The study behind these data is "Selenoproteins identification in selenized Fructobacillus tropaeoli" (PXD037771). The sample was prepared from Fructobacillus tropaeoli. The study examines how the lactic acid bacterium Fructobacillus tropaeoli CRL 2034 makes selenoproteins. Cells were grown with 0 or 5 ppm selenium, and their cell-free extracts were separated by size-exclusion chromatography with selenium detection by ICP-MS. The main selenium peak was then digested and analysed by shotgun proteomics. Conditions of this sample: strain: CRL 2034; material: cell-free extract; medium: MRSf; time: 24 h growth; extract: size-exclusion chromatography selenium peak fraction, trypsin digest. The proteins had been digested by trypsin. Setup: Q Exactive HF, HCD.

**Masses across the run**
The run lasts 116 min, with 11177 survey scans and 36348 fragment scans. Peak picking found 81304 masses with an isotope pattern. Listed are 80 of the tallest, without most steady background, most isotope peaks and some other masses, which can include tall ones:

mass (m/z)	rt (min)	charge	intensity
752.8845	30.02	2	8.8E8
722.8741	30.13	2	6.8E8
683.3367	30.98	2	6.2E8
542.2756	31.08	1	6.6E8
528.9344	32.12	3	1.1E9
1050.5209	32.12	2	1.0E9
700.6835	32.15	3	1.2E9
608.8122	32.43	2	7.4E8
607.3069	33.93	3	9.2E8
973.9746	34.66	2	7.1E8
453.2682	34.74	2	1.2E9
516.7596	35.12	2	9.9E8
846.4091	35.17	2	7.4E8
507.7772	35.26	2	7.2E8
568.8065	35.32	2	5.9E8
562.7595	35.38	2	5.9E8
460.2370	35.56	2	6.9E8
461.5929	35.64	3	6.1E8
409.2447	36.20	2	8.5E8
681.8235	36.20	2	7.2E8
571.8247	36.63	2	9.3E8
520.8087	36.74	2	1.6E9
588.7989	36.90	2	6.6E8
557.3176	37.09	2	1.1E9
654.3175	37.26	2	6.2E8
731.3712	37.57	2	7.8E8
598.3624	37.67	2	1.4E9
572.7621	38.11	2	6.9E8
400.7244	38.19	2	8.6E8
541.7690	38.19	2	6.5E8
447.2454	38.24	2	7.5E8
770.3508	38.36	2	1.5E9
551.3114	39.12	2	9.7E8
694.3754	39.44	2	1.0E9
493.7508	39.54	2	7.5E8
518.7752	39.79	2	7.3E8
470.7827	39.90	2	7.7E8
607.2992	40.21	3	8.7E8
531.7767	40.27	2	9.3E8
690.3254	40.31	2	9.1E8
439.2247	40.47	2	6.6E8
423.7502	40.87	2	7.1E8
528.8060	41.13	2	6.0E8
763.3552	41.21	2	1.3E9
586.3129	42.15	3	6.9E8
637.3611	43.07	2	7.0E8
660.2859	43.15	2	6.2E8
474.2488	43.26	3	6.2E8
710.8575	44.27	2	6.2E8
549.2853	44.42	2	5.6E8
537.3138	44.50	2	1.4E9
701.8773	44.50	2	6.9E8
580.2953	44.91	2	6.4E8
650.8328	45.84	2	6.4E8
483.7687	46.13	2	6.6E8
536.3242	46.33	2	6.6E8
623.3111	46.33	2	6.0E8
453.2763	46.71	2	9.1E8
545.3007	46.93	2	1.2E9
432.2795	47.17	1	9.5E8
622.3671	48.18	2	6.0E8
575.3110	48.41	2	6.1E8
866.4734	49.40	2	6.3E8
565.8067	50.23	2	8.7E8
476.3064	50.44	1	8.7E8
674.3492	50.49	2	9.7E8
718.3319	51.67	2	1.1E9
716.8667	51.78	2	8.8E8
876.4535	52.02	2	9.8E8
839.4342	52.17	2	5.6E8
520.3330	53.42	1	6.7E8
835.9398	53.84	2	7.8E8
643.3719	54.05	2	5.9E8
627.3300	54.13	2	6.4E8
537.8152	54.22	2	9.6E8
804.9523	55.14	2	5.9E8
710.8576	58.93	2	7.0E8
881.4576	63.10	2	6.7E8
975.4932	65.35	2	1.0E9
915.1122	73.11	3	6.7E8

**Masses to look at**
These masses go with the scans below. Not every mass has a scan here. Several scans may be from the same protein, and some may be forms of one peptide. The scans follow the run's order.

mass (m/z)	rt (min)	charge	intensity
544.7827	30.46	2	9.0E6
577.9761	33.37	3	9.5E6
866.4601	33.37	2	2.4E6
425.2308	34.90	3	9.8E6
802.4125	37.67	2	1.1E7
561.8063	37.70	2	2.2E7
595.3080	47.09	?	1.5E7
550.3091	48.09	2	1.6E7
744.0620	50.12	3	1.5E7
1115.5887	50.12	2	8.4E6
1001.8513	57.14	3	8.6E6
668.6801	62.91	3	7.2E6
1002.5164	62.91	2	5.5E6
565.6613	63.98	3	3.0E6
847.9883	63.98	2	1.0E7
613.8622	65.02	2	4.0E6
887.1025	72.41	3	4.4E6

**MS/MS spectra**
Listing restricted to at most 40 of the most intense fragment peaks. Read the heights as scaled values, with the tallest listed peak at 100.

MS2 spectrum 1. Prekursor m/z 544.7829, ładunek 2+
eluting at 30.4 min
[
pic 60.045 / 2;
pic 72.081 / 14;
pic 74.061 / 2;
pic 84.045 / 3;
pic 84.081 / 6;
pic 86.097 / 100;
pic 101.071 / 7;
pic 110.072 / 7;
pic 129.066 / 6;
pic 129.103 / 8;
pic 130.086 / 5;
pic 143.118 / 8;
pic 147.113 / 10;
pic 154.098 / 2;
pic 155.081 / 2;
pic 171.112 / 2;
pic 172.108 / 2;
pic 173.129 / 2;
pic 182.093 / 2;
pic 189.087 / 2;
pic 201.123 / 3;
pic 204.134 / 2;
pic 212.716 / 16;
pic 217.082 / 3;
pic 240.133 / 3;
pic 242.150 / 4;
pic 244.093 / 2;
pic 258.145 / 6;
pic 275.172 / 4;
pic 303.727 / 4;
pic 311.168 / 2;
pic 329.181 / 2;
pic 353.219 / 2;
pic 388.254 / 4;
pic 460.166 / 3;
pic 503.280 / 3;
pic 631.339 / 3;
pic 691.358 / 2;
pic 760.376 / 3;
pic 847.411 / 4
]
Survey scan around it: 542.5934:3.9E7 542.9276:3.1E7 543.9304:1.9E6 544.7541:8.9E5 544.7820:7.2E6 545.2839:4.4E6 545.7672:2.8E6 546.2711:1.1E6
Possible peptides:
  AGLSEQDLQK, 0.99
Protein: Endonuclease MutS2 (mutS2, A0A3F3H1U5)
Peak annotations:
[
pic 60.045 / 2 [imm S];
pic 72.081 / 14 [unknown];
pic 74.061 / 2 [unknown];
pic 84.045 / 3 [imm E-H2O];
pic 84.081 / 6 [imm K-NH3];
pic 86.097 / 100 [imm L/I];
pic 101.071 / 7 [a2];
pic 110.072 / 7 [unknown];
pic 129.066 / 6 [b2];
pic 129.103 / 8 [y1-H2O];
pic 130.086 / 5 [y1-NH3];
pic 143.118 / 8 [int. GL-CO];
pic 147.113 / 10 [y1];
pic 154.098 / 2 [unknown];
pic 155.081 / 2 [unknown];
pic 171.112 / 2 [int. GL];
pic 172.108 / 2 [unknown];
pic 173.129 / 2 [int. LS-CO];
pic 182.093 / 2 [unknown];
pic 189.087 / 2 [int. SE-CO];
pic 201.123 / 3 [int. LS];
pic 204.134 / 2 [unknown];
pic 212.716 / 16 [unknown];
pic 217.082 / 3 [int. SE];
pic 240.133 / 3 [unknown];
pic 242.150 / 4 [b3];
pic 244.093 / 2 [int. QD];
pic 258.145 / 6 [y2-NH3];
pic 275.172 / 4 [y2];
pic 303.727 / 4 [unknown];
pic 311.168 / 2 [b4-H2O];
pic 329.181 / 2 [b4];
pic 353.219 / 2 [unknown];
pic 388.254 / 4 [y3];
pic 460.166 / 3 [int. SEQD];
pic 503.280 / 3 [y4];
pic 631.339 / 3 [y5];
pic 691.358 / 2 [unknown];
pic 760.376 / 3 [y6];
pic 847.411 / 4 [y7]
]

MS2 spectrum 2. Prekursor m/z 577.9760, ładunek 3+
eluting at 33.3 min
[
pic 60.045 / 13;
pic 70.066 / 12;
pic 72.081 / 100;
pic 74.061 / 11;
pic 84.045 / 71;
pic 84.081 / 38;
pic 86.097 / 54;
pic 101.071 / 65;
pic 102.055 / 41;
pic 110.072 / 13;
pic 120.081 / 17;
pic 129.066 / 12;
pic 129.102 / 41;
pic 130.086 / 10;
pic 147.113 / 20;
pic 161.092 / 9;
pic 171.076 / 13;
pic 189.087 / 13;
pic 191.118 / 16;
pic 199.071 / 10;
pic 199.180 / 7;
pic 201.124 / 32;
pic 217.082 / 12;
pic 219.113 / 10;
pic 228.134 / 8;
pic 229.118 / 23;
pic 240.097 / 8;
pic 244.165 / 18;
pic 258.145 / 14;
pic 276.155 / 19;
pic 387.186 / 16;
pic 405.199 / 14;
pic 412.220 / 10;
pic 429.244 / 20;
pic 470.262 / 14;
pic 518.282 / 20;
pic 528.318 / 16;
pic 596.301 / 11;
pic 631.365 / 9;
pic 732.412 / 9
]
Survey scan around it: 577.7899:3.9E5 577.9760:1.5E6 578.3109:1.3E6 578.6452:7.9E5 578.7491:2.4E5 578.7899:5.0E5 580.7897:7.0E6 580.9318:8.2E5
Possible peptides:
  KTAQVQSEQTLLEEK, 0.99
Protein: Endonuclease MutS2 (mutS2, A0A3F3H1U5)
Peak annotations:
[
pic 60.045 / 13 [imm S];
pic 70.066 / 12 [unknown];
pic 72.081 / 100 [imm V];
pic 74.061 / 11 [y1²⁺];
pic 84.045 / 71 [imm E-H2O];
pic 84.081 / 38 [imm K-NH3];
pic 86.097 / 54 [imm L/I];
pic 101.071 / 65 [imm Q];
pic 102.055 / 41 [imm E];
pic 110.072 / 13 [unknown];
pic 120.081 / 17 [unknown];
pic 129.066 / 12 [unknown];
pic 129.102 / 41 [y1-H2O];
pic 130.086 / 10 [y1-NH3];
pic 147.113 / 20 [y1];
pic 161.092 / 9 [unknown];
pic 171.076 / 13 [unknown];
pic 189.087 / 13 [unknown];
pic 191.118 / 16 [unknown];
pic 199.071 / 10 [unknown];
pic 199.180 / 7 [unknown];
pic 201.124 / 32 [unknown];
pic 217.082 / 12 [unknown];
pic 219.113 / 10 [unknown];
pic 228.134 / 8 [unknown];
pic 229.118 / 23 [unknown];
pic 240.097 / 8 [unknown];
pic 244.165 / 18 [unknown];
pic 258.145 / 14 [y2-H2O];
pic 276.155 / 19 [y2];
pic 387.186 / 16 [y3-H2O];
pic 405.199 / 14 [y3];
pic 412.220 / 10 [b4-NH3];
pic 429.244 / 20 [b4];
pic 470.262 / 14 [unknown];
pic 518.282 / 20 [y4];
pic 528.318 / 16 [b5];
pic 596.301 / 11 [unknown];
pic 631.365 / 9 [y5];
pic 732.412 / 9 [y6]
]

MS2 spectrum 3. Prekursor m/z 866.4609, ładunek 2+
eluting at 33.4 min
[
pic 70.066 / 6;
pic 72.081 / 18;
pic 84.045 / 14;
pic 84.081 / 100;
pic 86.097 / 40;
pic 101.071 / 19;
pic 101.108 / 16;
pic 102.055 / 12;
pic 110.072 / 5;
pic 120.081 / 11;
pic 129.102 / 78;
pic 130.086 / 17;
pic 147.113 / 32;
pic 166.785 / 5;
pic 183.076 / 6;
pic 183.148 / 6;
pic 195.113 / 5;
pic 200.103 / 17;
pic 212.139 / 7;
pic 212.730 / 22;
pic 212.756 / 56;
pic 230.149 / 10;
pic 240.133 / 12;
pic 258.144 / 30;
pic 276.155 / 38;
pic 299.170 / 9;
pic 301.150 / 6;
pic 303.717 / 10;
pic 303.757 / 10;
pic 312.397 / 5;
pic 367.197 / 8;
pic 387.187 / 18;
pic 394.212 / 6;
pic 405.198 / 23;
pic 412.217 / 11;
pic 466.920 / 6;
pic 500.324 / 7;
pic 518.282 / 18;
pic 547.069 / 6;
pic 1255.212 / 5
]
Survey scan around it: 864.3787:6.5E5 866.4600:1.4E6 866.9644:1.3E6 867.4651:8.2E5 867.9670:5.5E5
The same neutral mass as scan 2, in a different charge state and at about the same time. Shared peaks include scan 2's y1, y2, y3 and y4.
Possible peptides:
  KTAQVQSEQTLLEEK, 0.90
Protein: Endonuclease MutS2 (mutS2, A0A3F3H1U5)
Peak annotations:
[
pic 70.066 / 6 [unknown];
pic 72.081 / 18 [imm V];
pic 84.045 / 14 [imm E-H2O];
pic 84.081 / 100 [imm K-NH3];
pic 86.097 / 40 [imm L/I];
pic 101.071 / 19 [imm Q];
pic 101.108 / 16 [a1];
pic 102.055 / 12 [imm E];
pic 110.072 / 5 [unknown];
pic 120.081 / 11 [unknown];
pic 129.102 / 78 [y1-H2O];
pic 130.086 / 17 [y1-NH3];
pic 147.113 / 32 [y1];
pic 166.785 / 5 [unknown];
pic 183.076 / 6 [unknown];
pic 183.148 / 6 [unknown];
pic 195.113 / 5 [unknown];
pic 200.103 / 17 [unknown];
pic 212.139 / 7 [b2-H2O];
pic 212.730 / 22 [unknown];
pic 212.756 / 56 [unknown];
pic 230.149 / 10 [b2];
pic 240.133 / 12 [unknown];
pic 258.144 / 30 [y2-H2O];
pic 276.155 / 38 [y2];
pic 299.170 / 9 [int. AQV];
pic 301.150 / 6 [int. TAQ];
pic 303.717 / 10 [unknown];
pic 303.757 / 10 [unknown];
pic 312.397 / 5 [unknown];
pic 367.197 / 8 [unknown];
pic 387.187 / 18 [y3-H2O];
pic 394.212 / 6 [unknown];
pic 405.198 / 23 [y3];
pic 412.217 / 11 [b4-NH3];
pic 466.920 / 6 [unknown];
pic 500.324 / 7 [unknown];
pic 518.282 / 18 [y4];
pic 547.069 / 6 [unknown];
pic 1255.212 / 5 [unknown]
]

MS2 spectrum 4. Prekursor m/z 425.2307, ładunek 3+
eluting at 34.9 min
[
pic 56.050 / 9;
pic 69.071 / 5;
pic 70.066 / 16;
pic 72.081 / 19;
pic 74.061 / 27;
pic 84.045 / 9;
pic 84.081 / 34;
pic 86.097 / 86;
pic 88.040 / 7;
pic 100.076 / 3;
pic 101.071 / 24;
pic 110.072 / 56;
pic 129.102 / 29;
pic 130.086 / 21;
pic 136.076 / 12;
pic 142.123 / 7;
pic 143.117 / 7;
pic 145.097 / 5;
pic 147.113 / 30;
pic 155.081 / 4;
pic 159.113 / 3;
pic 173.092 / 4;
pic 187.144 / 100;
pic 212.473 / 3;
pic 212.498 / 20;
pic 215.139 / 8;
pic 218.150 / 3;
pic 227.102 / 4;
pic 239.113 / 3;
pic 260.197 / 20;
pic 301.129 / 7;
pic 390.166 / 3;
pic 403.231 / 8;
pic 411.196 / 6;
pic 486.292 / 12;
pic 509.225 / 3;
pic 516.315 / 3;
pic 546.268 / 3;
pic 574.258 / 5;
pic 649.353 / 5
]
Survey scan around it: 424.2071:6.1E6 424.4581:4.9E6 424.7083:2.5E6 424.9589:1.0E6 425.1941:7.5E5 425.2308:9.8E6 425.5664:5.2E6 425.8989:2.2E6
Possible peptides:
  TIATTHYPELK, 0.98
Protein: Endonuclease MutS2 (mutS2, A0A3F3H1U5)
Peak annotations:
[
pic 56.050 / 9 [unknown];
pic 69.071 / 5 [unknown];
pic 70.066 / 16 [imm P];
pic 72.081 / 19 [unknown];
pic 74.061 / 27 [y1²⁺];
pic 84.045 / 9 [imm E-H2O];
pic 84.081 / 34 [imm K-NH3];
pic 86.097 / 86 [imm L/I];
pic 88.040 / 7 [unknown];
pic 100.076 / 3 [unknown];
pic 101.071 / 24 [unknown];
pic 110.072 / 56 [imm H];
pic 129.102 / 29 [y1-H2O];
pic 130.086 / 21 [y1-NH3];
pic 136.076 / 12 [imm Y];
pic 142.123 / 7 [unknown];
pic 143.117 / 7 [unknown];
pic 145.097 / 5 [int. AT-CO];
pic 147.113 / 30 [y1];
pic 155.081 / 4 [int. AT-H2O];
pic 159.113 / 3 [unknown];
pic 173.092 / 4 [int. AT];
pic 187.144 / 100 [a2];
pic 212.473 / 3 [unknown];
pic 212.498 / 20 [unknown];
pic 215.139 / 8 [b2];
pic 218.150 / 3 [unknown];
pic 227.102 / 4 [int. PE];
pic 239.113 / 3 [int. TH];
pic 260.197 / 20 [y2];
pic 301.129 / 7 [int. HY];
pic 390.166 / 3 [int. YPE];
pic 403.231 / 8 [unknown];
pic 411.196 / 6 [int. ATTH];
pic 486.292 / 12 [y4];
pic 509.225 / 3 [unknown];
pic 516.315 / 3 [unknown];
pic 546.268 / 3 [unknown];
pic 574.258 / 5 [unknown];
pic 649.353 / 5 [y5]
]

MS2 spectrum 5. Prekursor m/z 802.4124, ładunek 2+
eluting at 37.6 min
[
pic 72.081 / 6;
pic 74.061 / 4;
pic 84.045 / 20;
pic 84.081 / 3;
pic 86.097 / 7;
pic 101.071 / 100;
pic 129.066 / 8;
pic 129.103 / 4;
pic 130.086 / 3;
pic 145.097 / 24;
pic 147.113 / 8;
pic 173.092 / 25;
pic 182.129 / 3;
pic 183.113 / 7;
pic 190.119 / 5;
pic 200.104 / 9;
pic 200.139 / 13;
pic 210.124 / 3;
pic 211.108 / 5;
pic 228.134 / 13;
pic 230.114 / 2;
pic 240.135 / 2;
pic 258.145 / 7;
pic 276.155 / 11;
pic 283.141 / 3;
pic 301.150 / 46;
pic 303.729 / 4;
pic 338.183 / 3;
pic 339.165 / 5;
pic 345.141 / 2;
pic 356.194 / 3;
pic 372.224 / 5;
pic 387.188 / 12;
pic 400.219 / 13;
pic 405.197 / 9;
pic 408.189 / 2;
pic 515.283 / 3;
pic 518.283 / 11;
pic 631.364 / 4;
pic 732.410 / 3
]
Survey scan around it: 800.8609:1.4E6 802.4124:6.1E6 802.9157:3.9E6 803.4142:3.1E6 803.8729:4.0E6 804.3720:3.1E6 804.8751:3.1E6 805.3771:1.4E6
Compared with scan 2, the neutral mass is about 128.10 Da lighter. Shared peaks include that scan's y1, y2, y3, y4, y5 and y6. Moved by the same mass: scan 2's b4 to 301.150 (b3 here), b5 to 400.219 (b4 here).
Possible peptides:
  TAQVQSEQTLLEEK, 0.99
Protein: Endonuclease MutS2 (mutS2, A0A3F3H1U5)
Peak annotations:
[
pic 72.081 / 6 [imm V];
pic 74.061 / 4 [a1];
pic 84.045 / 20 [imm E-H2O];
pic 84.081 / 3 [imm K-NH3];
pic 86.097 / 7 [imm L/I];
pic 101.071 / 100 [imm Q];
pic 129.066 / 8 [unknown];
pic 129.103 / 4 [y1-H2O];
pic 130.086 / 3 [y1-NH3];
pic 145.097 / 24 [a2];
pic 147.113 / 8 [y1];
pic 173.092 / 25 [b2];
pic 182.129 / 3 [unknown];
pic 183.113 / 7 [unknown];
pic 190.119 / 5 [unknown];
pic 200.104 / 9 [int. AQ];
pic 200.139 / 13 [int. QV-CO];
pic 210.124 / 3 [unknown];
pic 211.108 / 5 [unknown];
pic 228.134 / 13 [int. QV];
pic 230.114 / 2 [int. QT];
pic 240.135 / 2 [unknown];
pic 258.145 / 7 [y2-H2O];
pic 276.155 / 11 [y2];
pic 283.141 / 3 [b3-H2O];
pic 301.150 / 46 [b3];
pic 303.729 / 4 [unknown];
pic 338.183 / 3 [unknown];
pic 339.165 / 5 [unknown];
pic 345.141 / 2 [int. QSE];
pic 356.194 / 3 [int. QVQ];
pic 372.224 / 5 [a4];
pic 387.188 / 12 [y3-H2O];
pic 400.219 / 13 [b4];
pic 405.197 / 9 [y3];
pic 408.189 / 2 [unknown];
pic 515.283 / 3 [unknown];
pic 518.283 / 11 [y4];
pic 631.364 / 4 [y5];
pic 732.410 / 3 [y6]
]

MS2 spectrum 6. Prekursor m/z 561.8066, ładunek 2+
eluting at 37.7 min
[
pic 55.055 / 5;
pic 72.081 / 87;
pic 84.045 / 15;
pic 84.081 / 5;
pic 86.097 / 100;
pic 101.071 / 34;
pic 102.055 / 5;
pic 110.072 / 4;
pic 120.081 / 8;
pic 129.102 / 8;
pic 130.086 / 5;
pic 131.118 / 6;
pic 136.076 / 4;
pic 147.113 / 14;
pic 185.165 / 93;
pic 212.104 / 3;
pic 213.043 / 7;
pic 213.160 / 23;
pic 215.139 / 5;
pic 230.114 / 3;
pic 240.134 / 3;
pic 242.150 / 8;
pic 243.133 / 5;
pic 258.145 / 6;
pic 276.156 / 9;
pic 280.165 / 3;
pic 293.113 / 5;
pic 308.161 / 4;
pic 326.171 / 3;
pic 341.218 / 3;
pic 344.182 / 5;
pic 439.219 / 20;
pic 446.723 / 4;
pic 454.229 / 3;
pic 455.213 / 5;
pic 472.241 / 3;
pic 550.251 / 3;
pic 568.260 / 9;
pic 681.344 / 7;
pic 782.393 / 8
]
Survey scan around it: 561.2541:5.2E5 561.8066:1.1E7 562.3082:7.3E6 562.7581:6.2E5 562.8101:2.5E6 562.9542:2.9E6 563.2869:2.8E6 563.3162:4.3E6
Possible peptides:
  VLQTLEYEK, 0.99
Protein: Endonuclease MutS2 (mutS2, A0A3F3H1U5)
Peak annotations:
[
pic 55.055 / 5 [unknown];
pic 72.081 / 87 [imm V];
pic 84.045 / 15 [imm E-H2O];
pic 84.081 / 5 [imm K-NH3];
pic 86.097 / 100 [imm L/I];
pic 101.071 / 34 [imm Q];
pic 102.055 / 5 [imm E];
pic 110.072 / 4 [unknown];
pic 120.081 / 8 [unknown];
pic 129.102 / 8 [y1-H2O];
pic 130.086 / 5 [y1-NH3];
pic 131.118 / 6 [unknown];
pic 136.076 / 4 [imm Y];
pic 147.113 / 14 [y1];
pic 185.165 / 93 [a2];
pic 212.104 / 3 [int. QT-H2O];
pic 213.043 / 7 [unknown];
pic 213.160 / 23 [b2];
pic 215.139 / 5 [int. TL];
pic 230.114 / 3 [int. QT];
pic 240.134 / 3 [unknown];
pic 242.150 / 8 [int. LQ];
pic 243.133 / 5 [int. LE];
pic 258.145 / 6 [y2-H2O];
pic 276.156 / 9 [y2];
pic 280.165 / 3 [unknown];
pic 293.113 / 5 [int. EY];
pic 308.161 / 4 [unknown];
pic 326.171 / 3 [int. TLE-H2O];
pic 341.218 / 3 [b3];
pic 344.182 / 5 [int. TLE];
pic 439.219 / 20 [y3];
pic 446.723 / 4 [y7-H2O²⁺];
pic 454.229 / 3 [unknown];
pic 455.213 / 5 [unknown];
pic 472.241 / 3 [int. QTLE];
pic 550.251 / 3 [y4-H2O];
pic 568.260 / 9 [y4];
pic 681.344 / 7 [y5];
pic 782.393 / 8 [y6]
]

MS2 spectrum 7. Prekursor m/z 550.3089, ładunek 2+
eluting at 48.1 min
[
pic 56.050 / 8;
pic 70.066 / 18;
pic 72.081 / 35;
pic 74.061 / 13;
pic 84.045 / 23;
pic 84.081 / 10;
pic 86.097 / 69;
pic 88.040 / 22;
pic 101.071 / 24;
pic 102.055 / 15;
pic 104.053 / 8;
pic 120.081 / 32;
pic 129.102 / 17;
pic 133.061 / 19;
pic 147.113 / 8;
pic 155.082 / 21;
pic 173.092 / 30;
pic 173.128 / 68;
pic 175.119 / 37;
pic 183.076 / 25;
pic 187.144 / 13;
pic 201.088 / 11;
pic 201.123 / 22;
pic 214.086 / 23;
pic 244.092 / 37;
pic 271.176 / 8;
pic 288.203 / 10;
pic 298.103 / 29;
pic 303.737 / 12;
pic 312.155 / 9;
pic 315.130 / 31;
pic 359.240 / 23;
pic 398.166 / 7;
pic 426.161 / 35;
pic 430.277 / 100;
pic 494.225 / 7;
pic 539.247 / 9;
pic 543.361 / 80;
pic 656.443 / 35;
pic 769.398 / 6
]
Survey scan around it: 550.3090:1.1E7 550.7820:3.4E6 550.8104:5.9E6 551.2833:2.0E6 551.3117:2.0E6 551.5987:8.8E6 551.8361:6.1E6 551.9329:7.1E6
Possible peptides:
  EADQLIAAIR, 0.99
Protein: Endonuclease MutS2 (mutS2, A0A3F3H1U5)
Peak annotations:
[
pic 56.050 / 8 [unknown];
pic 70.066 / 18 [unknown];
pic 72.081 / 35 [unknown];
pic 74.061 / 13 [unknown];
pic 84.045 / 23 [imm E-H2O];
pic 84.081 / 10 [unknown];
pic 86.097 / 69 [imm L/I];
pic 88.040 / 22 [imm D];
pic 101.071 / 24 [imm Q];
pic 102.055 / 15 [a1];
pic 104.053 / 8 [unknown];
pic 120.081 / 32 [unknown];
pic 129.102 / 17 [unknown];
pic 133.061 / 19 [unknown];
pic 147.113 / 8 [unknown];
pic 155.082 / 21 [unknown];
pic 173.092 / 30 [a2];
pic 173.128 / 68 [unknown];
pic 175.119 / 37 [y1];
pic 183.076 / 25 [b2-H2O];
pic 187.144 / 13 [unknown];
pic 201.088 / 11 [b2];
pic 201.123 / 22 [unknown];
pic 214.086 / 23 [unknown];
pic 244.092 / 37 [int. DQ];
pic 271.176 / 8 [y2-NH3];
pic 288.203 / 10 [y2];
pic 298.103 / 29 [b3-H2O];
pic 303.737 / 12 [unknown];
pic 312.155 / 9 [unknown];
pic 315.130 / 31 [int. ADQ];
pic 359.240 / 23 [y3];
pic 398.166 / 7 [unknown];
pic 426.161 / 35 [b4-H2O];
pic 430.277 / 100 [y4];
pic 494.225 / 7 [unknown];
pic 539.247 / 9 [b5-H2O];
pic 543.361 / 80 [y5];
pic 656.443 / 35 [y6];
pic 769.398 / 6 [unknown]
]

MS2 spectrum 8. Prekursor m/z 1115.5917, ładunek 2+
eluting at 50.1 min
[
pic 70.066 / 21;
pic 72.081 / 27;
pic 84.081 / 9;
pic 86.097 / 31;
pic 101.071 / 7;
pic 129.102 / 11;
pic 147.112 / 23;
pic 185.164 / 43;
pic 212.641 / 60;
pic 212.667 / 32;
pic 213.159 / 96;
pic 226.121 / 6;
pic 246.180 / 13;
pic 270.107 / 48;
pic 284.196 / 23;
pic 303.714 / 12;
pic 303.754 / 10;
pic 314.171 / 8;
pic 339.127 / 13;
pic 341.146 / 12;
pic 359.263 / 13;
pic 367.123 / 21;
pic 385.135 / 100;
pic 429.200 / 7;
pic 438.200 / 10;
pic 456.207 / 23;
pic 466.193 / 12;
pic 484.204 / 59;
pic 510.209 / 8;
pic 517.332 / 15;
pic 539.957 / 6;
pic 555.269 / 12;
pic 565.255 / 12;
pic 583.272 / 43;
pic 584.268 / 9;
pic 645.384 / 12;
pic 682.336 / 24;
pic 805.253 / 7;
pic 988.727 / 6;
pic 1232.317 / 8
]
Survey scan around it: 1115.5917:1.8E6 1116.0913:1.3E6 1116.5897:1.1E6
Possible peptides:
  VLAPGDDVVVQSYNQQGTLVK, 0.90
Protein: Endonuclease MutS2 (mutS2, A0A3F3H1U5)
Peak annotations:
[
pic 70.066 / 21 [imm P];
pic 72.081 / 27 [imm V];
pic 84.081 / 9 [imm K-NH3];
pic 86.097 / 31 [imm L/I];
pic 101.071 / 7 [imm Q];
pic 129.102 / 11 [y1-H2O];
pic 147.112 / 23 [y1];
pic 185.164 / 43 [a2];
pic 212.641 / 60 [unknown];
pic 212.667 / 32 [unknown];
pic 213.159 / 96 [b2];
pic 226.121 / 6 [unknown];
pic 246.180 / 13 [y2];
pic 270.107 / 48 [int. PGD];
pic 284.196 / 23 [b3];
pic 303.714 / 12 [unknown];
pic 303.754 / 10 [unknown];
pic 314.171 / 8 [int. DVV];
pic 339.127 / 13 [unknown];
pic 341.146 / 12 [int. APGD];
pic 359.263 / 13 [y3];
pic 367.123 / 21 [unknown];
pic 385.135 / 100 [int. PGDD];
pic 429.200 / 7 [unknown];
pic 438.200 / 10 [unknown];
pic 456.207 / 23 [unknown];
pic 466.193 / 12 [unknown];
pic 484.204 / 59 [int. PGDDV];
pic 510.209 / 8 [unknown];
pic 517.332 / 15 [y5];
pic 539.957 / 6 [unknown];
pic 555.269 / 12 [unknown];
pic 565.255 / 12 [unknown];
pic 583.272 / 43 [int. PGDDVV];
pic 584.268 / 9 [unknown];
pic 645.384 / 12 [y6];
pic 682.336 / 24 [unknown];
pic 805.253 / 7 [unknown];
pic 988.727 / 6 [unknown];
pic 1232.317 / 8 [unknown]
]

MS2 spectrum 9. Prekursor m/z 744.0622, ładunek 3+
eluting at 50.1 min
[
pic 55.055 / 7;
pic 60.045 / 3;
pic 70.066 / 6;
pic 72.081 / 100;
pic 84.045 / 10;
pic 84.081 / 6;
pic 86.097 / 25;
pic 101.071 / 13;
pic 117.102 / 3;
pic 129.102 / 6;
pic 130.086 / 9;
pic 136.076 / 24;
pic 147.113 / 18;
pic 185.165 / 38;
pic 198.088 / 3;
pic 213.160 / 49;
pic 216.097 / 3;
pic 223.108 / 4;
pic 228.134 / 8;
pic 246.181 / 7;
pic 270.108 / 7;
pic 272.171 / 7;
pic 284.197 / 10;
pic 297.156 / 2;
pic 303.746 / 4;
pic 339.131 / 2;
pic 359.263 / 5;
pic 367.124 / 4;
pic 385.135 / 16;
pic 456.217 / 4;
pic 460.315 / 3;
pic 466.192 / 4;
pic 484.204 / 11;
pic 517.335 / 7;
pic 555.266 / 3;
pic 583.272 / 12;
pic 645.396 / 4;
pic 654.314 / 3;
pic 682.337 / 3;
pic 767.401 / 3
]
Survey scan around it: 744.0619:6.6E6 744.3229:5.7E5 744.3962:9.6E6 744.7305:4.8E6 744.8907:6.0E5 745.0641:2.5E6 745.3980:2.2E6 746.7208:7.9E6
The same neutral mass as scan 8, in a different charge state and at about the same time. Recurring here: scan 8's b2, b3, y1, y2, y3, y5 and y6.
Possible peptides:
  VLAPGDDVVVQSYNQQGTLVK, 0.90
Protein: Endonuclease MutS2 (mutS2, A0A3F3H1U5)
Peak annotations:
[
pic 55.055 / 7 [unknown];
pic 60.045 / 3 [imm S];
pic 70.066 / 6 [imm P];
pic 72.081 / 100 [imm V];
pic 84.045 / 10 [imm Q-NH3];
pic 84.081 / 6 [imm K-NH3];
pic 86.097 / 25 [imm L/I];
pic 101.071 / 13 [imm Q];
pic 117.102 / 3 [unknown];
pic 129.102 / 6 [y1-H2O];
pic 130.086 / 9 [y1-NH3];
pic 136.076 / 24 [imm Y];
pic 147.113 / 18 [y1];
pic 185.165 / 38 [a2];
pic 198.088 / 3 [int. QS-H2O];
pic 213.160 / 49 [b2];
pic 216.097 / 3 [int. QS];
pic 223.108 / 4 [unknown];
pic 228.134 / 8 [int. VQ];
pic 246.181 / 7 [y2];
pic 270.108 / 7 [int. PGD];
pic 272.171 / 7 [unknown];
pic 284.197 / 10 [b3];
pic 297.156 / 2 [unknown];
pic 303.746 / 4 [unknown];
pic 339.131 / 2 [unknown];
pic 359.263 / 5 [y3];
pic 367.124 / 4 [unknown];
pic 385.135 / 16 [int. PGDD];
pic 456.217 / 4 [unknown];
pic 460.315 / 3 [y4];
pic 466.192 / 4 [unknown];
pic 484.204 / 11 [int. PGDDV];
pic 517.335 / 7 [y5];
pic 555.266 / 3 [unknown];
pic 583.272 / 12 [int. PGDDVV];
pic 645.396 / 4 [y6];
pic 654.314 / 3 [unknown];
pic 682.337 / 3 [unknown];
pic 767.401 / 3 [b8]
]

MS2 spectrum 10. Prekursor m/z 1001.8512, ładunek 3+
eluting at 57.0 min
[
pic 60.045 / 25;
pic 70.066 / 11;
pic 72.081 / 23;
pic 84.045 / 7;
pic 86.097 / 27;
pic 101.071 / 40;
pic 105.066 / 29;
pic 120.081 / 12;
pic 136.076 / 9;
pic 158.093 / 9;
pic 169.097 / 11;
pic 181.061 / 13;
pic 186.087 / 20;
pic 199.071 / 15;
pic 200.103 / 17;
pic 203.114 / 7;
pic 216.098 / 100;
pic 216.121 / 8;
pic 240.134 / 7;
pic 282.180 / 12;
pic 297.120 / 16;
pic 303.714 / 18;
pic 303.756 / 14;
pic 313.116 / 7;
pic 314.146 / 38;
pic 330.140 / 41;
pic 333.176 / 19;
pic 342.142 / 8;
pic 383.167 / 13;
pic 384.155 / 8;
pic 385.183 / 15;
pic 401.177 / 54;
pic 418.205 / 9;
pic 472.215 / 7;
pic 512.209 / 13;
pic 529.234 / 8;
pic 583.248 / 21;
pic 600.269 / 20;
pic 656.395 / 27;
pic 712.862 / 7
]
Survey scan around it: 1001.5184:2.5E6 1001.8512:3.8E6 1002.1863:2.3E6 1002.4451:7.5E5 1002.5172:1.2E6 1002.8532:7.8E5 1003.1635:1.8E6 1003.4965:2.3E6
Possible peptides:
  SQNAQAPALSTDQSVVLNQAWHPLIGEK isolated at M+1, 0.90
Protein: Endonuclease MutS2 (mutS2, A0A3F3H1U5)
Peak annotations:
[
pic 60.045 / 25 [a1];
pic 70.066 / 11 [imm P];
pic 72.081 / 23 [imm V];
pic 84.045 / 7 [imm E-H2O];
pic 86.097 / 27 [imm L/I];
pic 101.071 / 40 [imm Q];
pic 105.066 / 29 [unknown];
pic 120.081 / 12 [unknown];
pic 136.076 / 9 [unknown];
pic 158.093 / 9 [int. NA-CO];
pic 169.097 / 11 [int. AP];
pic 181.061 / 13 [unknown];
pic 186.087 / 20 [int. NA];
pic 199.071 / 15 [b2-NH3];
pic 200.103 / 17 [int. AQ];
pic 203.114 / 7 [unknown];
pic 216.098 / 100 [b2];
pic 216.121 / 8 [unknown];
pic 240.134 / 7 [int. APA];
pic 282.180 / 12 [int. PAL];
pic 297.120 / 16 [unknown];
pic 303.714 / 18 [unknown];
pic 303.756 / 14 [unknown];
pic 313.116 / 7 [b3-NH3];
pic 314.146 / 38 [int. QNA];
pic 330.140 / 41 [b3];
pic 333.176 / 19 [y3];
pic 342.142 / 8 [unknown];
pic 383.167 / 13 [b4-H2O];
pic 384.155 / 8 [b4-NH3];
pic 385.183 / 15 [int. NAQA];
pic 401.177 / 54 [b4];
pic 418.205 / 9 [unknown];
pic 472.215 / 7 [unknown];
pic 512.209 / 13 [b5-NH3];
pic 529.234 / 8 [b5];
pic 583.248 / 21 [b6-NH3];
pic 600.269 / 20 [b6];
pic 656.395 / 27 [y6];
pic 712.862 / 7 [unknown]
]

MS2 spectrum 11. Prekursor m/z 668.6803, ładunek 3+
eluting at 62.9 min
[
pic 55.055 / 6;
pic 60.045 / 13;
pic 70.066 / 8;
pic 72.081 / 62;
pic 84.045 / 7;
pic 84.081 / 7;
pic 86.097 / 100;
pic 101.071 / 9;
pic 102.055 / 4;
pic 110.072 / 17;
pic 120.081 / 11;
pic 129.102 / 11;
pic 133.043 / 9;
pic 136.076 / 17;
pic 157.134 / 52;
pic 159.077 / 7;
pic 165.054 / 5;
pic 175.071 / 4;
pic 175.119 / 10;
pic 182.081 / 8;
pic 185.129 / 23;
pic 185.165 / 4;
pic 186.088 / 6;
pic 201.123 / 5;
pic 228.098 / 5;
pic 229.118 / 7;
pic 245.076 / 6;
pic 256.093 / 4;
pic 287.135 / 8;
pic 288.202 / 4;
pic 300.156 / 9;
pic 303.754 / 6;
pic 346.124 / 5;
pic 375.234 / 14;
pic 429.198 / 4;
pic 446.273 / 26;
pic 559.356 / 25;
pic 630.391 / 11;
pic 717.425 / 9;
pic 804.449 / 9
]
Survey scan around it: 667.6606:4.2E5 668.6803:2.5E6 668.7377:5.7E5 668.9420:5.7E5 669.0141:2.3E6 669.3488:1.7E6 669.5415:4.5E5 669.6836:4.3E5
Possible peptides:
  AIDETGQVLDSASSALASLR, 0.99
Protein: Endonuclease MutS2 (mutS2, A0A3F3H1U5)
Peak annotations:
[
pic 55.055 / 6 [unknown];
pic 60.045 / 13 [imm S];
pic 70.066 / 8 [unknown];
pic 72.081 / 62 [imm V];
pic 84.045 / 7 [imm E-H2O];
pic 84.081 / 7 [unknown];
pic 86.097 / 100 [imm L/I];
pic 101.071 / 9 [imm Q];
pic 102.055 / 4 [imm E];
pic 110.072 / 17 [unknown];
pic 120.081 / 11 [unknown];
pic 129.102 / 11 [unknown];
pic 133.043 / 9 [unknown];
pic 136.076 / 17 [unknown];
pic 157.134 / 52 [a2];
pic 159.077 / 7 [int. TG];
pic 165.054 / 5 [unknown];
pic 175.071 / 4 [int. SS];
pic 175.119 / 10 [y1];
pic 182.081 / 8 [unknown];
pic 185.129 / 23 [b2];
pic 185.165 / 4 [unknown];
pic 186.088 / 6 [int. GQ];
pic 201.123 / 5 [int. SL];
pic 228.098 / 5 [unknown];
pic 229.118 / 7 [int. ID];
pic 245.076 / 6 [int. DE];
pic 256.093 / 4 [unknown];
pic 287.135 / 8 [int. TGQ];
pic 288.202 / 4 [y2];
pic 300.156 / 9 [b3];
pic 303.754 / 6 [unknown];
pic 346.124 / 5 [int. DET];
pic 375.234 / 14 [y3];
pic 429.198 / 4 [b4];
pic 446.273 / 26 [y4];
pic 559.356 / 25 [y5];
pic 630.391 / 11 [y6];
pic 717.425 / 9 [y7];
pic 804.449 / 9 [y8]
]

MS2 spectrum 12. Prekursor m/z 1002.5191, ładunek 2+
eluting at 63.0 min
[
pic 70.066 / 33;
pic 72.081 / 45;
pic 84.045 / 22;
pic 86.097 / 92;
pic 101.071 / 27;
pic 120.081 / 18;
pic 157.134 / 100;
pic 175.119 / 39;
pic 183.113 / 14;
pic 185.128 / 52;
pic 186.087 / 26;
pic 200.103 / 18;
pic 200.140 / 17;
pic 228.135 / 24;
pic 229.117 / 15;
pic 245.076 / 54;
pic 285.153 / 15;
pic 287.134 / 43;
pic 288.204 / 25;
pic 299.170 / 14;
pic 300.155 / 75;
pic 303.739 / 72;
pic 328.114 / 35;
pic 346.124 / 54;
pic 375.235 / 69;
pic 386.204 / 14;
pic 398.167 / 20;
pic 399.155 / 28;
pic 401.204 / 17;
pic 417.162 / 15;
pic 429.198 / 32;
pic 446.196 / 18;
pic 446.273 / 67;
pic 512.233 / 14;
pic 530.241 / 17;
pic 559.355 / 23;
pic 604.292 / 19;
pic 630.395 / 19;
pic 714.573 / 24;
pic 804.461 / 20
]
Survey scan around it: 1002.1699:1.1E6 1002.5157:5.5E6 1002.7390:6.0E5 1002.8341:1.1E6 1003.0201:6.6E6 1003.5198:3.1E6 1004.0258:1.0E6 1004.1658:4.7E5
Same neutral mass as scan 11, in a different charge state and at about the same time. The peaks in common include scan 11's b4, y1, y2, y3, y4, y5, y6 and y8.
Possible peptides:
  AIDETGQVLDSASSALASLR, 0.99
Protein: Endonuclease MutS2 (mutS2, A0A3F3H1U5)
Peak annotations:
[
pic 70.066 / 33 [unknown];
pic 72.081 / 45 [imm V];
pic 84.045 / 22 [imm E-H2O];
pic 86.097 / 92 [imm L/I];
pic 101.071 / 27 [imm Q];
pic 120.081 / 18 [unknown];
pic 157.134 / 100 [a2];
pic 175.119 / 39 [y1];
pic 183.113 / 14 [unknown];
pic 185.128 / 52 [b2];
pic 186.087 / 26 [int. GQ];
pic 200.103 / 18 [unknown];
pic 200.140 / 17 [int. QV-CO];
pic 228.135 / 24 [int. QV];
pic 229.117 / 15 [int. ID];
pic 245.076 / 54 [int. DE];
pic 285.153 / 15 [unknown];
pic 287.134 / 43 [int. TGQ];
pic 288.204 / 25 [y2];
pic 299.170 / 14 [unknown];
pic 300.155 / 75 [b3];
pic 303.739 / 72 [unknown];
pic 328.114 / 35 [int. DET-H2O];
pic 346.124 / 54 [int. DET];
pic 375.235 / 69 [y3];
pic 386.204 / 14 [int. TGQV];
pic 398.167 / 20 [unknown];
pic 399.155 / 28 [unknown];
pic 401.204 / 17 [a4];
pic 417.162 / 15 [unknown];
pic 429.198 / 32 [b4];
pic 446.196 / 18 [unknown];
pic 446.273 / 67 [y4];
pic 512.233 / 14 [b5-H2O];
pic 530.241 / 17 [b5];
pic 559.355 / 23 [y5];
pic 604.292 / 19 [unknown];
pic 630.395 / 19 [y6];
pic 714.573 / 24 [unknown];
pic 804.461 / 20 [y8]
]

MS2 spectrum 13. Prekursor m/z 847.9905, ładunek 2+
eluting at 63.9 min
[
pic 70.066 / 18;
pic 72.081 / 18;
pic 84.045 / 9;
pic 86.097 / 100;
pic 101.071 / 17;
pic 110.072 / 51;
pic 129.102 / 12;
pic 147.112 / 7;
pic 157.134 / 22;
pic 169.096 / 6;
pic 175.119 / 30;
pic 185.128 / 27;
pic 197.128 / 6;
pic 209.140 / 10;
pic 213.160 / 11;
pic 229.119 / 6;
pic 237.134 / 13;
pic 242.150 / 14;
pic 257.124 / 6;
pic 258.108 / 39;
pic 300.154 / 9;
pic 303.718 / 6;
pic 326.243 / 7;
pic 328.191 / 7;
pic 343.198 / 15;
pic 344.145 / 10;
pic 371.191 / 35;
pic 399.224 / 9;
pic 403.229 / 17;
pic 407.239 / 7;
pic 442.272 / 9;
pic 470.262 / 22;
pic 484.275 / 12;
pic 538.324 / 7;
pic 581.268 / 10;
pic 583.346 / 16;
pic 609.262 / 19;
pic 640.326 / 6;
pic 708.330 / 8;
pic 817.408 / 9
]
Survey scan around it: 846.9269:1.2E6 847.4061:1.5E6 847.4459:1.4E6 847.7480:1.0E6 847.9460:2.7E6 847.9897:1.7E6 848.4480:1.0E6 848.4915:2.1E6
Possible peptides:
  AADLVLLPELTAQVNK, 0.90
Protein: Endonuclease MutS2 (mutS2, A0A3F3H1U5)
Peak annotations:
[
pic 70.066 / 18 [imm P];
pic 72.081 / 18 [imm V];
pic 84.045 / 9 [imm E-H2O];
pic 86.097 / 100 [imm L/I];
pic 101.071 / 17 [imm Q];
pic 110.072 / 51 [unknown];
pic 129.102 / 12 [y1-H2O];
pic 147.112 / 7 [y1];
pic 157.134 / 22 [unknown];
pic 169.096 / 6 [unknown];
pic 175.119 / 30 [unknown];
pic 185.128 / 27 [unknown];
pic 197.128 / 6 [unknown];
pic 209.140 / 10 [unknown];
pic 213.160 / 11 [int. LV];
pic 229.119 / 6 [int. DL];
pic 237.134 / 13 [unknown];
pic 242.150 / 14 [unknown];
pic 257.124 / 6 [unknown];
pic 258.108 / 39 [b3];
pic 300.154 / 9 [int. ADL];
pic 303.718 / 6 [unknown];
pic 326.243 / 7 [int. LVL];
pic 328.191 / 7 [unknown];
pic 343.198 / 15 [y3-NH3];
pic 344.145 / 10 [unknown];
pic 371.191 / 35 [b4];
pic 399.224 / 9 [int. ADLV];
pic 403.229 / 17 [unknown];
pic 407.239 / 7 [unknown];
pic 442.272 / 9 [unknown];
pic 470.262 / 22 [b5];
pic 484.275 / 12 [unknown];
pic 538.324 / 7 [unknown];
pic 581.268 / 10 [unknown];
pic 583.346 / 16 [b6];
pic 609.262 / 19 [unknown];
pic 640.326 / 6 [int. PELTAQ];
pic 708.330 / 8 [unknown];
pic 817.408 / 9 [unknown]
]

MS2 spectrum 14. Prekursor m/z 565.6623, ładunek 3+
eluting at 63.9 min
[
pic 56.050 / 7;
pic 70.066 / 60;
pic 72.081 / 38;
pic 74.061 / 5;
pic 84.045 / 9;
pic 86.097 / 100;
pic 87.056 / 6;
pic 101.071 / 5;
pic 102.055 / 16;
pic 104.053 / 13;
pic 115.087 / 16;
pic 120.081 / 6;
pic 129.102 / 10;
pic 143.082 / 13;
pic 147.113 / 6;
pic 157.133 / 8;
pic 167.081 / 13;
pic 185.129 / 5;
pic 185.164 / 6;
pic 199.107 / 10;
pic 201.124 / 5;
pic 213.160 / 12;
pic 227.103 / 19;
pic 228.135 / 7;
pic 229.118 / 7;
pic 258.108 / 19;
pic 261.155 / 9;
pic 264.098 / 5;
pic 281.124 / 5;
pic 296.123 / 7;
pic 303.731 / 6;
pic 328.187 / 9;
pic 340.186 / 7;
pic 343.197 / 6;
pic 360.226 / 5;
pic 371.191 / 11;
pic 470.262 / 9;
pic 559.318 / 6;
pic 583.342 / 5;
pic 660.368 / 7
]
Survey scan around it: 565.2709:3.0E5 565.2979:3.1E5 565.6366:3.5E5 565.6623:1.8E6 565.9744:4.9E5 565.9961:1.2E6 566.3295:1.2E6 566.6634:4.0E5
The same neutral mass as scan 13, in a different charge state and at about the same time. Shared peaks include scan 13's b3, b4, b5, b6 and y1.
Possible peptides:
  AADLVLLPELTAQVNK, 0.99
Protein: Endonuclease MutS2 (mutS2, A0A3F3H1U5)
Peak annotations:
[
pic 56.050 / 7 [unknown];
pic 70.066 / 60 [imm P];
pic 72.081 / 38 [imm V];
pic 74.061 / 5 [y1²⁺];
pic 84.045 / 9 [imm E-H2O];
pic 86.097 / 100 [imm L/I];
pic 87.056 / 6 [imm N];
pic 101.071 / 5 [imm Q];
pic 102.055 / 16 [imm E];
pic 104.053 / 13 [unknown];
pic 115.087 / 16 [a2];
pic 120.081 / 6 [unknown];
pic 129.102 / 10 [y1-H2O];
pic 143.082 / 13 [b2];
pic 147.113 / 6 [y1];
pic 157.133 / 8 [unknown];
pic 167.081 / 13 [unknown];
pic 185.129 / 5 [unknown];
pic 185.164 / 6 [int. LV-CO];
pic 199.107 / 10 [int. PE-CO];
pic 201.124 / 5 [int. DL-CO];
pic 213.160 / 12 [int. LV];
pic 227.103 / 19 [int. PE];
pic 228.135 / 7 [int. QV];
pic 229.118 / 7 [int. DL];
pic 258.108 / 19 [b3];
pic 261.155 / 9 [y2];
pic 264.098 / 5 [unknown];
pic 281.124 / 5 [unknown];
pic 296.123 / 7 [unknown];
pic 303.731 / 6 [unknown];
pic 328.187 / 9 [int. DLV];
pic 340.186 / 7 [int. LPE];
pic 343.197 / 6 [y3-NH3];
pic 360.226 / 5 [y3];
pic 371.191 / 11 [b4];
pic 470.262 / 9 [b5];
pic 559.318 / 6 [y5];
pic 583.342 / 5 [b6];
pic 660.368 / 7 [y6]
]

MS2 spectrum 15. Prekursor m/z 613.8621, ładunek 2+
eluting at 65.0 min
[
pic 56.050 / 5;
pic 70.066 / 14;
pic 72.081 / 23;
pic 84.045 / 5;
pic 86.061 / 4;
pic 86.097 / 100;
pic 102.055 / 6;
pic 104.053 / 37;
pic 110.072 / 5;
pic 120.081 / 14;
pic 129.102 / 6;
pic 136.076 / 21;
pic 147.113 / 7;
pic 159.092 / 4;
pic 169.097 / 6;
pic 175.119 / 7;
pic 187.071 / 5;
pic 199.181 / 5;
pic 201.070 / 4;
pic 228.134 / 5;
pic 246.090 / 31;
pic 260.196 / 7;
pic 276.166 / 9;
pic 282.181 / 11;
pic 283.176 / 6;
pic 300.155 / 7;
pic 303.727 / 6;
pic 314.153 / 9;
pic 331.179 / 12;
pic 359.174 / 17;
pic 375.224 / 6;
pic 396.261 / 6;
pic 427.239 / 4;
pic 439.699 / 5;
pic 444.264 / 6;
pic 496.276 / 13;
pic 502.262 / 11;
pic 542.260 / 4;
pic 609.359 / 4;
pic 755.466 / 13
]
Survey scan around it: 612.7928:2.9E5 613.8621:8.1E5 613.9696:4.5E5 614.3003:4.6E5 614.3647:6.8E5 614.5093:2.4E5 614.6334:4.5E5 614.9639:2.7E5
Possible peptides:
  GGMLLPALVDIK, 0.99
Protein: Endonuclease MutS2 (mutS2, A0A3F3H1U5)
Peak annotations:
[
pic 56.050 / 5 [unknown];
pic 70.066 / 14 [imm P];
pic 72.081 / 23 [imm V];
pic 84.045 / 5 [unknown];
pic 86.061 / 4 [unknown];
pic 86.097 / 100 [imm L/I];
pic 102.055 / 6 [unknown];
pic 104.053 / 37 [imm M];
pic 110.072 / 5 [unknown];
pic 120.081 / 14 [unknown];
pic 129.102 / 6 [y1-H2O];
pic 136.076 / 21 [unknown];
pic 147.113 / 7 [y1];
pic 159.092 / 4 [unknown];
pic 169.097 / 6 [int. PA];
pic 175.119 / 7 [unknown];
pic 187.071 / 5 [unknown];
pic 199.181 / 5 [unknown];
pic 201.070 / 4 [unknown];
pic 228.134 / 5 [unknown];
pic 246.090 / 31 [b3];
pic 260.196 / 7 [y2];
pic 276.166 / 9 [unknown];
pic 282.181 / 11 [int. LPA];
pic 283.176 / 6 [unknown];
pic 300.155 / 7 [unknown];
pic 303.727 / 6 [unknown];
pic 314.153 / 9 [unknown];
pic 331.179 / 12 [a4];
pic 359.174 / 17 [b4];
pic 375.224 / 6 [y3];
pic 396.261 / 6 [unknown];
pic 427.239 / 4 [unknown];
pic 439.699 / 5 [unknown];
pic 444.264 / 6 [unknown];
pic 496.276 / 13 [int. PALVD];
pic 502.262 / 11 [unknown];
pic 542.260 / 4 [unknown];
pic 609.359 / 4 [int. PALVDI];
pic 755.466 / 13 [y7]
]

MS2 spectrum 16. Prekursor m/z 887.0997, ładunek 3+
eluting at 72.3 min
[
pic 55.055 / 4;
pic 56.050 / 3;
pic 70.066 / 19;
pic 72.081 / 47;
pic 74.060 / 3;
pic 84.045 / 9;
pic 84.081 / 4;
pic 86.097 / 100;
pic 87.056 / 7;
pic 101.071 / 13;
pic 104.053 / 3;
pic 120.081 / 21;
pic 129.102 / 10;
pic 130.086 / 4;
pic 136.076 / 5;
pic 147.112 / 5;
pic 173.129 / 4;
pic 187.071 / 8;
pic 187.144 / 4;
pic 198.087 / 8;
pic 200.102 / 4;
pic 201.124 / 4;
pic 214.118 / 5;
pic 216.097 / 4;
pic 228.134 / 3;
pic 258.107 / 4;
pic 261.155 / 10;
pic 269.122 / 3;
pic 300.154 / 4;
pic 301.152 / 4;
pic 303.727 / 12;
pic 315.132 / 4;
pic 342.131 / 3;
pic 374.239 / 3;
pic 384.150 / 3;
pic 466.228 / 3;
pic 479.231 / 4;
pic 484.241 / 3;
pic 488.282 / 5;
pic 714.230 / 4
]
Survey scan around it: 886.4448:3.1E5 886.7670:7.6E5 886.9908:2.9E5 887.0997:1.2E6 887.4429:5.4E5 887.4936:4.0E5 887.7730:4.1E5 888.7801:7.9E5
Possible peptides:
  LGFDDELLADAQSLVNPEDQNLNK isolated at M+1, 0.35
  LGFDDELLADAQSLVN[Deamidated]PEDQNLNK, 0.05
  something unlisted, 0.60
Deamidation and a 13C precursor both add about 1 Da.
Protein: Endonuclease MutS2 (mutS2, A0A3F3H1U5), if the peptide is right
Peak annotations (best match):
[
pic 55.055 / 4 [unknown];
pic 56.050 / 3 [unknown];
pic 70.066 / 19 [imm P];
pic 72.081 / 47 [imm V];
pic 74.060 / 3 [y1²⁺];
pic 84.045 / 9 [imm E-H2O];
pic 84.081 / 4 [imm K-NH3];
pic 86.097 / 100 [imm L/I];
pic 87.056 / 7 [imm N];
pic 101.071 / 13 [imm Q];
pic 104.053 / 3 [unknown];
pic 120.081 / 21 [imm F];
pic 129.102 / 10 [y1-H2O];
pic 130.086 / 4 [y1-NH3];
pic 136.076 / 5 [unknown];
pic 147.112 / 5 [y1];
pic 173.129 / 4 [int. SL-CO];
pic 187.071 / 8 [int. AD];
pic 187.144 / 4 [unknown];
pic 198.087 / 8 [int. QS-H2O];
pic 200.102 / 4 [int. AQ];
pic 201.124 / 4 [int. SL];
pic 214.118 / 5 [int. VN];
pic 216.097 / 4 [int. QS];
pic 228.134 / 3 [int. NL];
pic 258.107 / 4 [int. ADA];
pic 261.155 / 10 [y2];
pic 269.122 / 3 [unknown];
pic 300.154 / 4 [int. LAD];
pic 301.152 / 4 [unknown];
pic 303.727 / 12 [unknown];
pic 315.132 / 4 [unknown];
pic 342.131 / 3 [int. PED];
pic 374.239 / 3 [y3];
pic 384.150 / 3 [unknown];
pic 466.228 / 3 [unknown];
pic 479.231 / 4 [y8²⁺];
pic 484.241 / 3 [unknown];
pic 488.282 / 5 [y4];
pic 714.230 / 4 [unknown]
]

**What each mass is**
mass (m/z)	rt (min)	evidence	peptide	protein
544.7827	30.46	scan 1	AGLSEQDLQK	mutS2
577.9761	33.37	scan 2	KTAQVQSEQTLLEEK	mutS2
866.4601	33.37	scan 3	KTAQVQSEQTLLEEK	mutS2
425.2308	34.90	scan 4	TIATTHYPELK	mutS2
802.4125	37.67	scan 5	TAQVQSEQTLLEEK	mutS2
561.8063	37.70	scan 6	VLQTLEYEK	mutS2
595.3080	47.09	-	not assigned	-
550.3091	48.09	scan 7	EADQLIAAIR	mutS2
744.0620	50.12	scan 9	VLAPGDDVVVQSYNQQGTLVK	mutS2
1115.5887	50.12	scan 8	VLAPGDDVVVQSYNQQGTLVK	mutS2
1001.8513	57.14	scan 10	SQNAQAPALSTDQSVVLNQAWHPLIGEK isolated at M+1	mutS2
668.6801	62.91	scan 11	AIDETGQVLDSASSALASLR	mutS2
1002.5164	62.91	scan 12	AIDETGQVLDSASSALASLR	mutS2
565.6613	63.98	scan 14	AADLVLLPELTAQVNK	mutS2
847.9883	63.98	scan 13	AADLVLLPELTAQVNK	mutS2
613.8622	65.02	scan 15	GGMLLPALVDIK	mutS2
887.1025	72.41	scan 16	LGFDDELLADAQSLVNPEDQNLNK isolated at M+1 (only a guess)	mutS2, if the peptide is right

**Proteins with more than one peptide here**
- Scans 1, 2, 3, 4, 5, 6, 7, 8, 9, 10, 11, 12, 13, 14 and 15: 11 peptides of Endonuclease MutS2 (mutS2, A0A3F3H1U5). These scans cover residues 5-13, 61-72, 125-160, 289-316, 445-455, 544-558, 587-596, 606-615 and 643-663 of its 799 residues. Scan 16 may belong here too.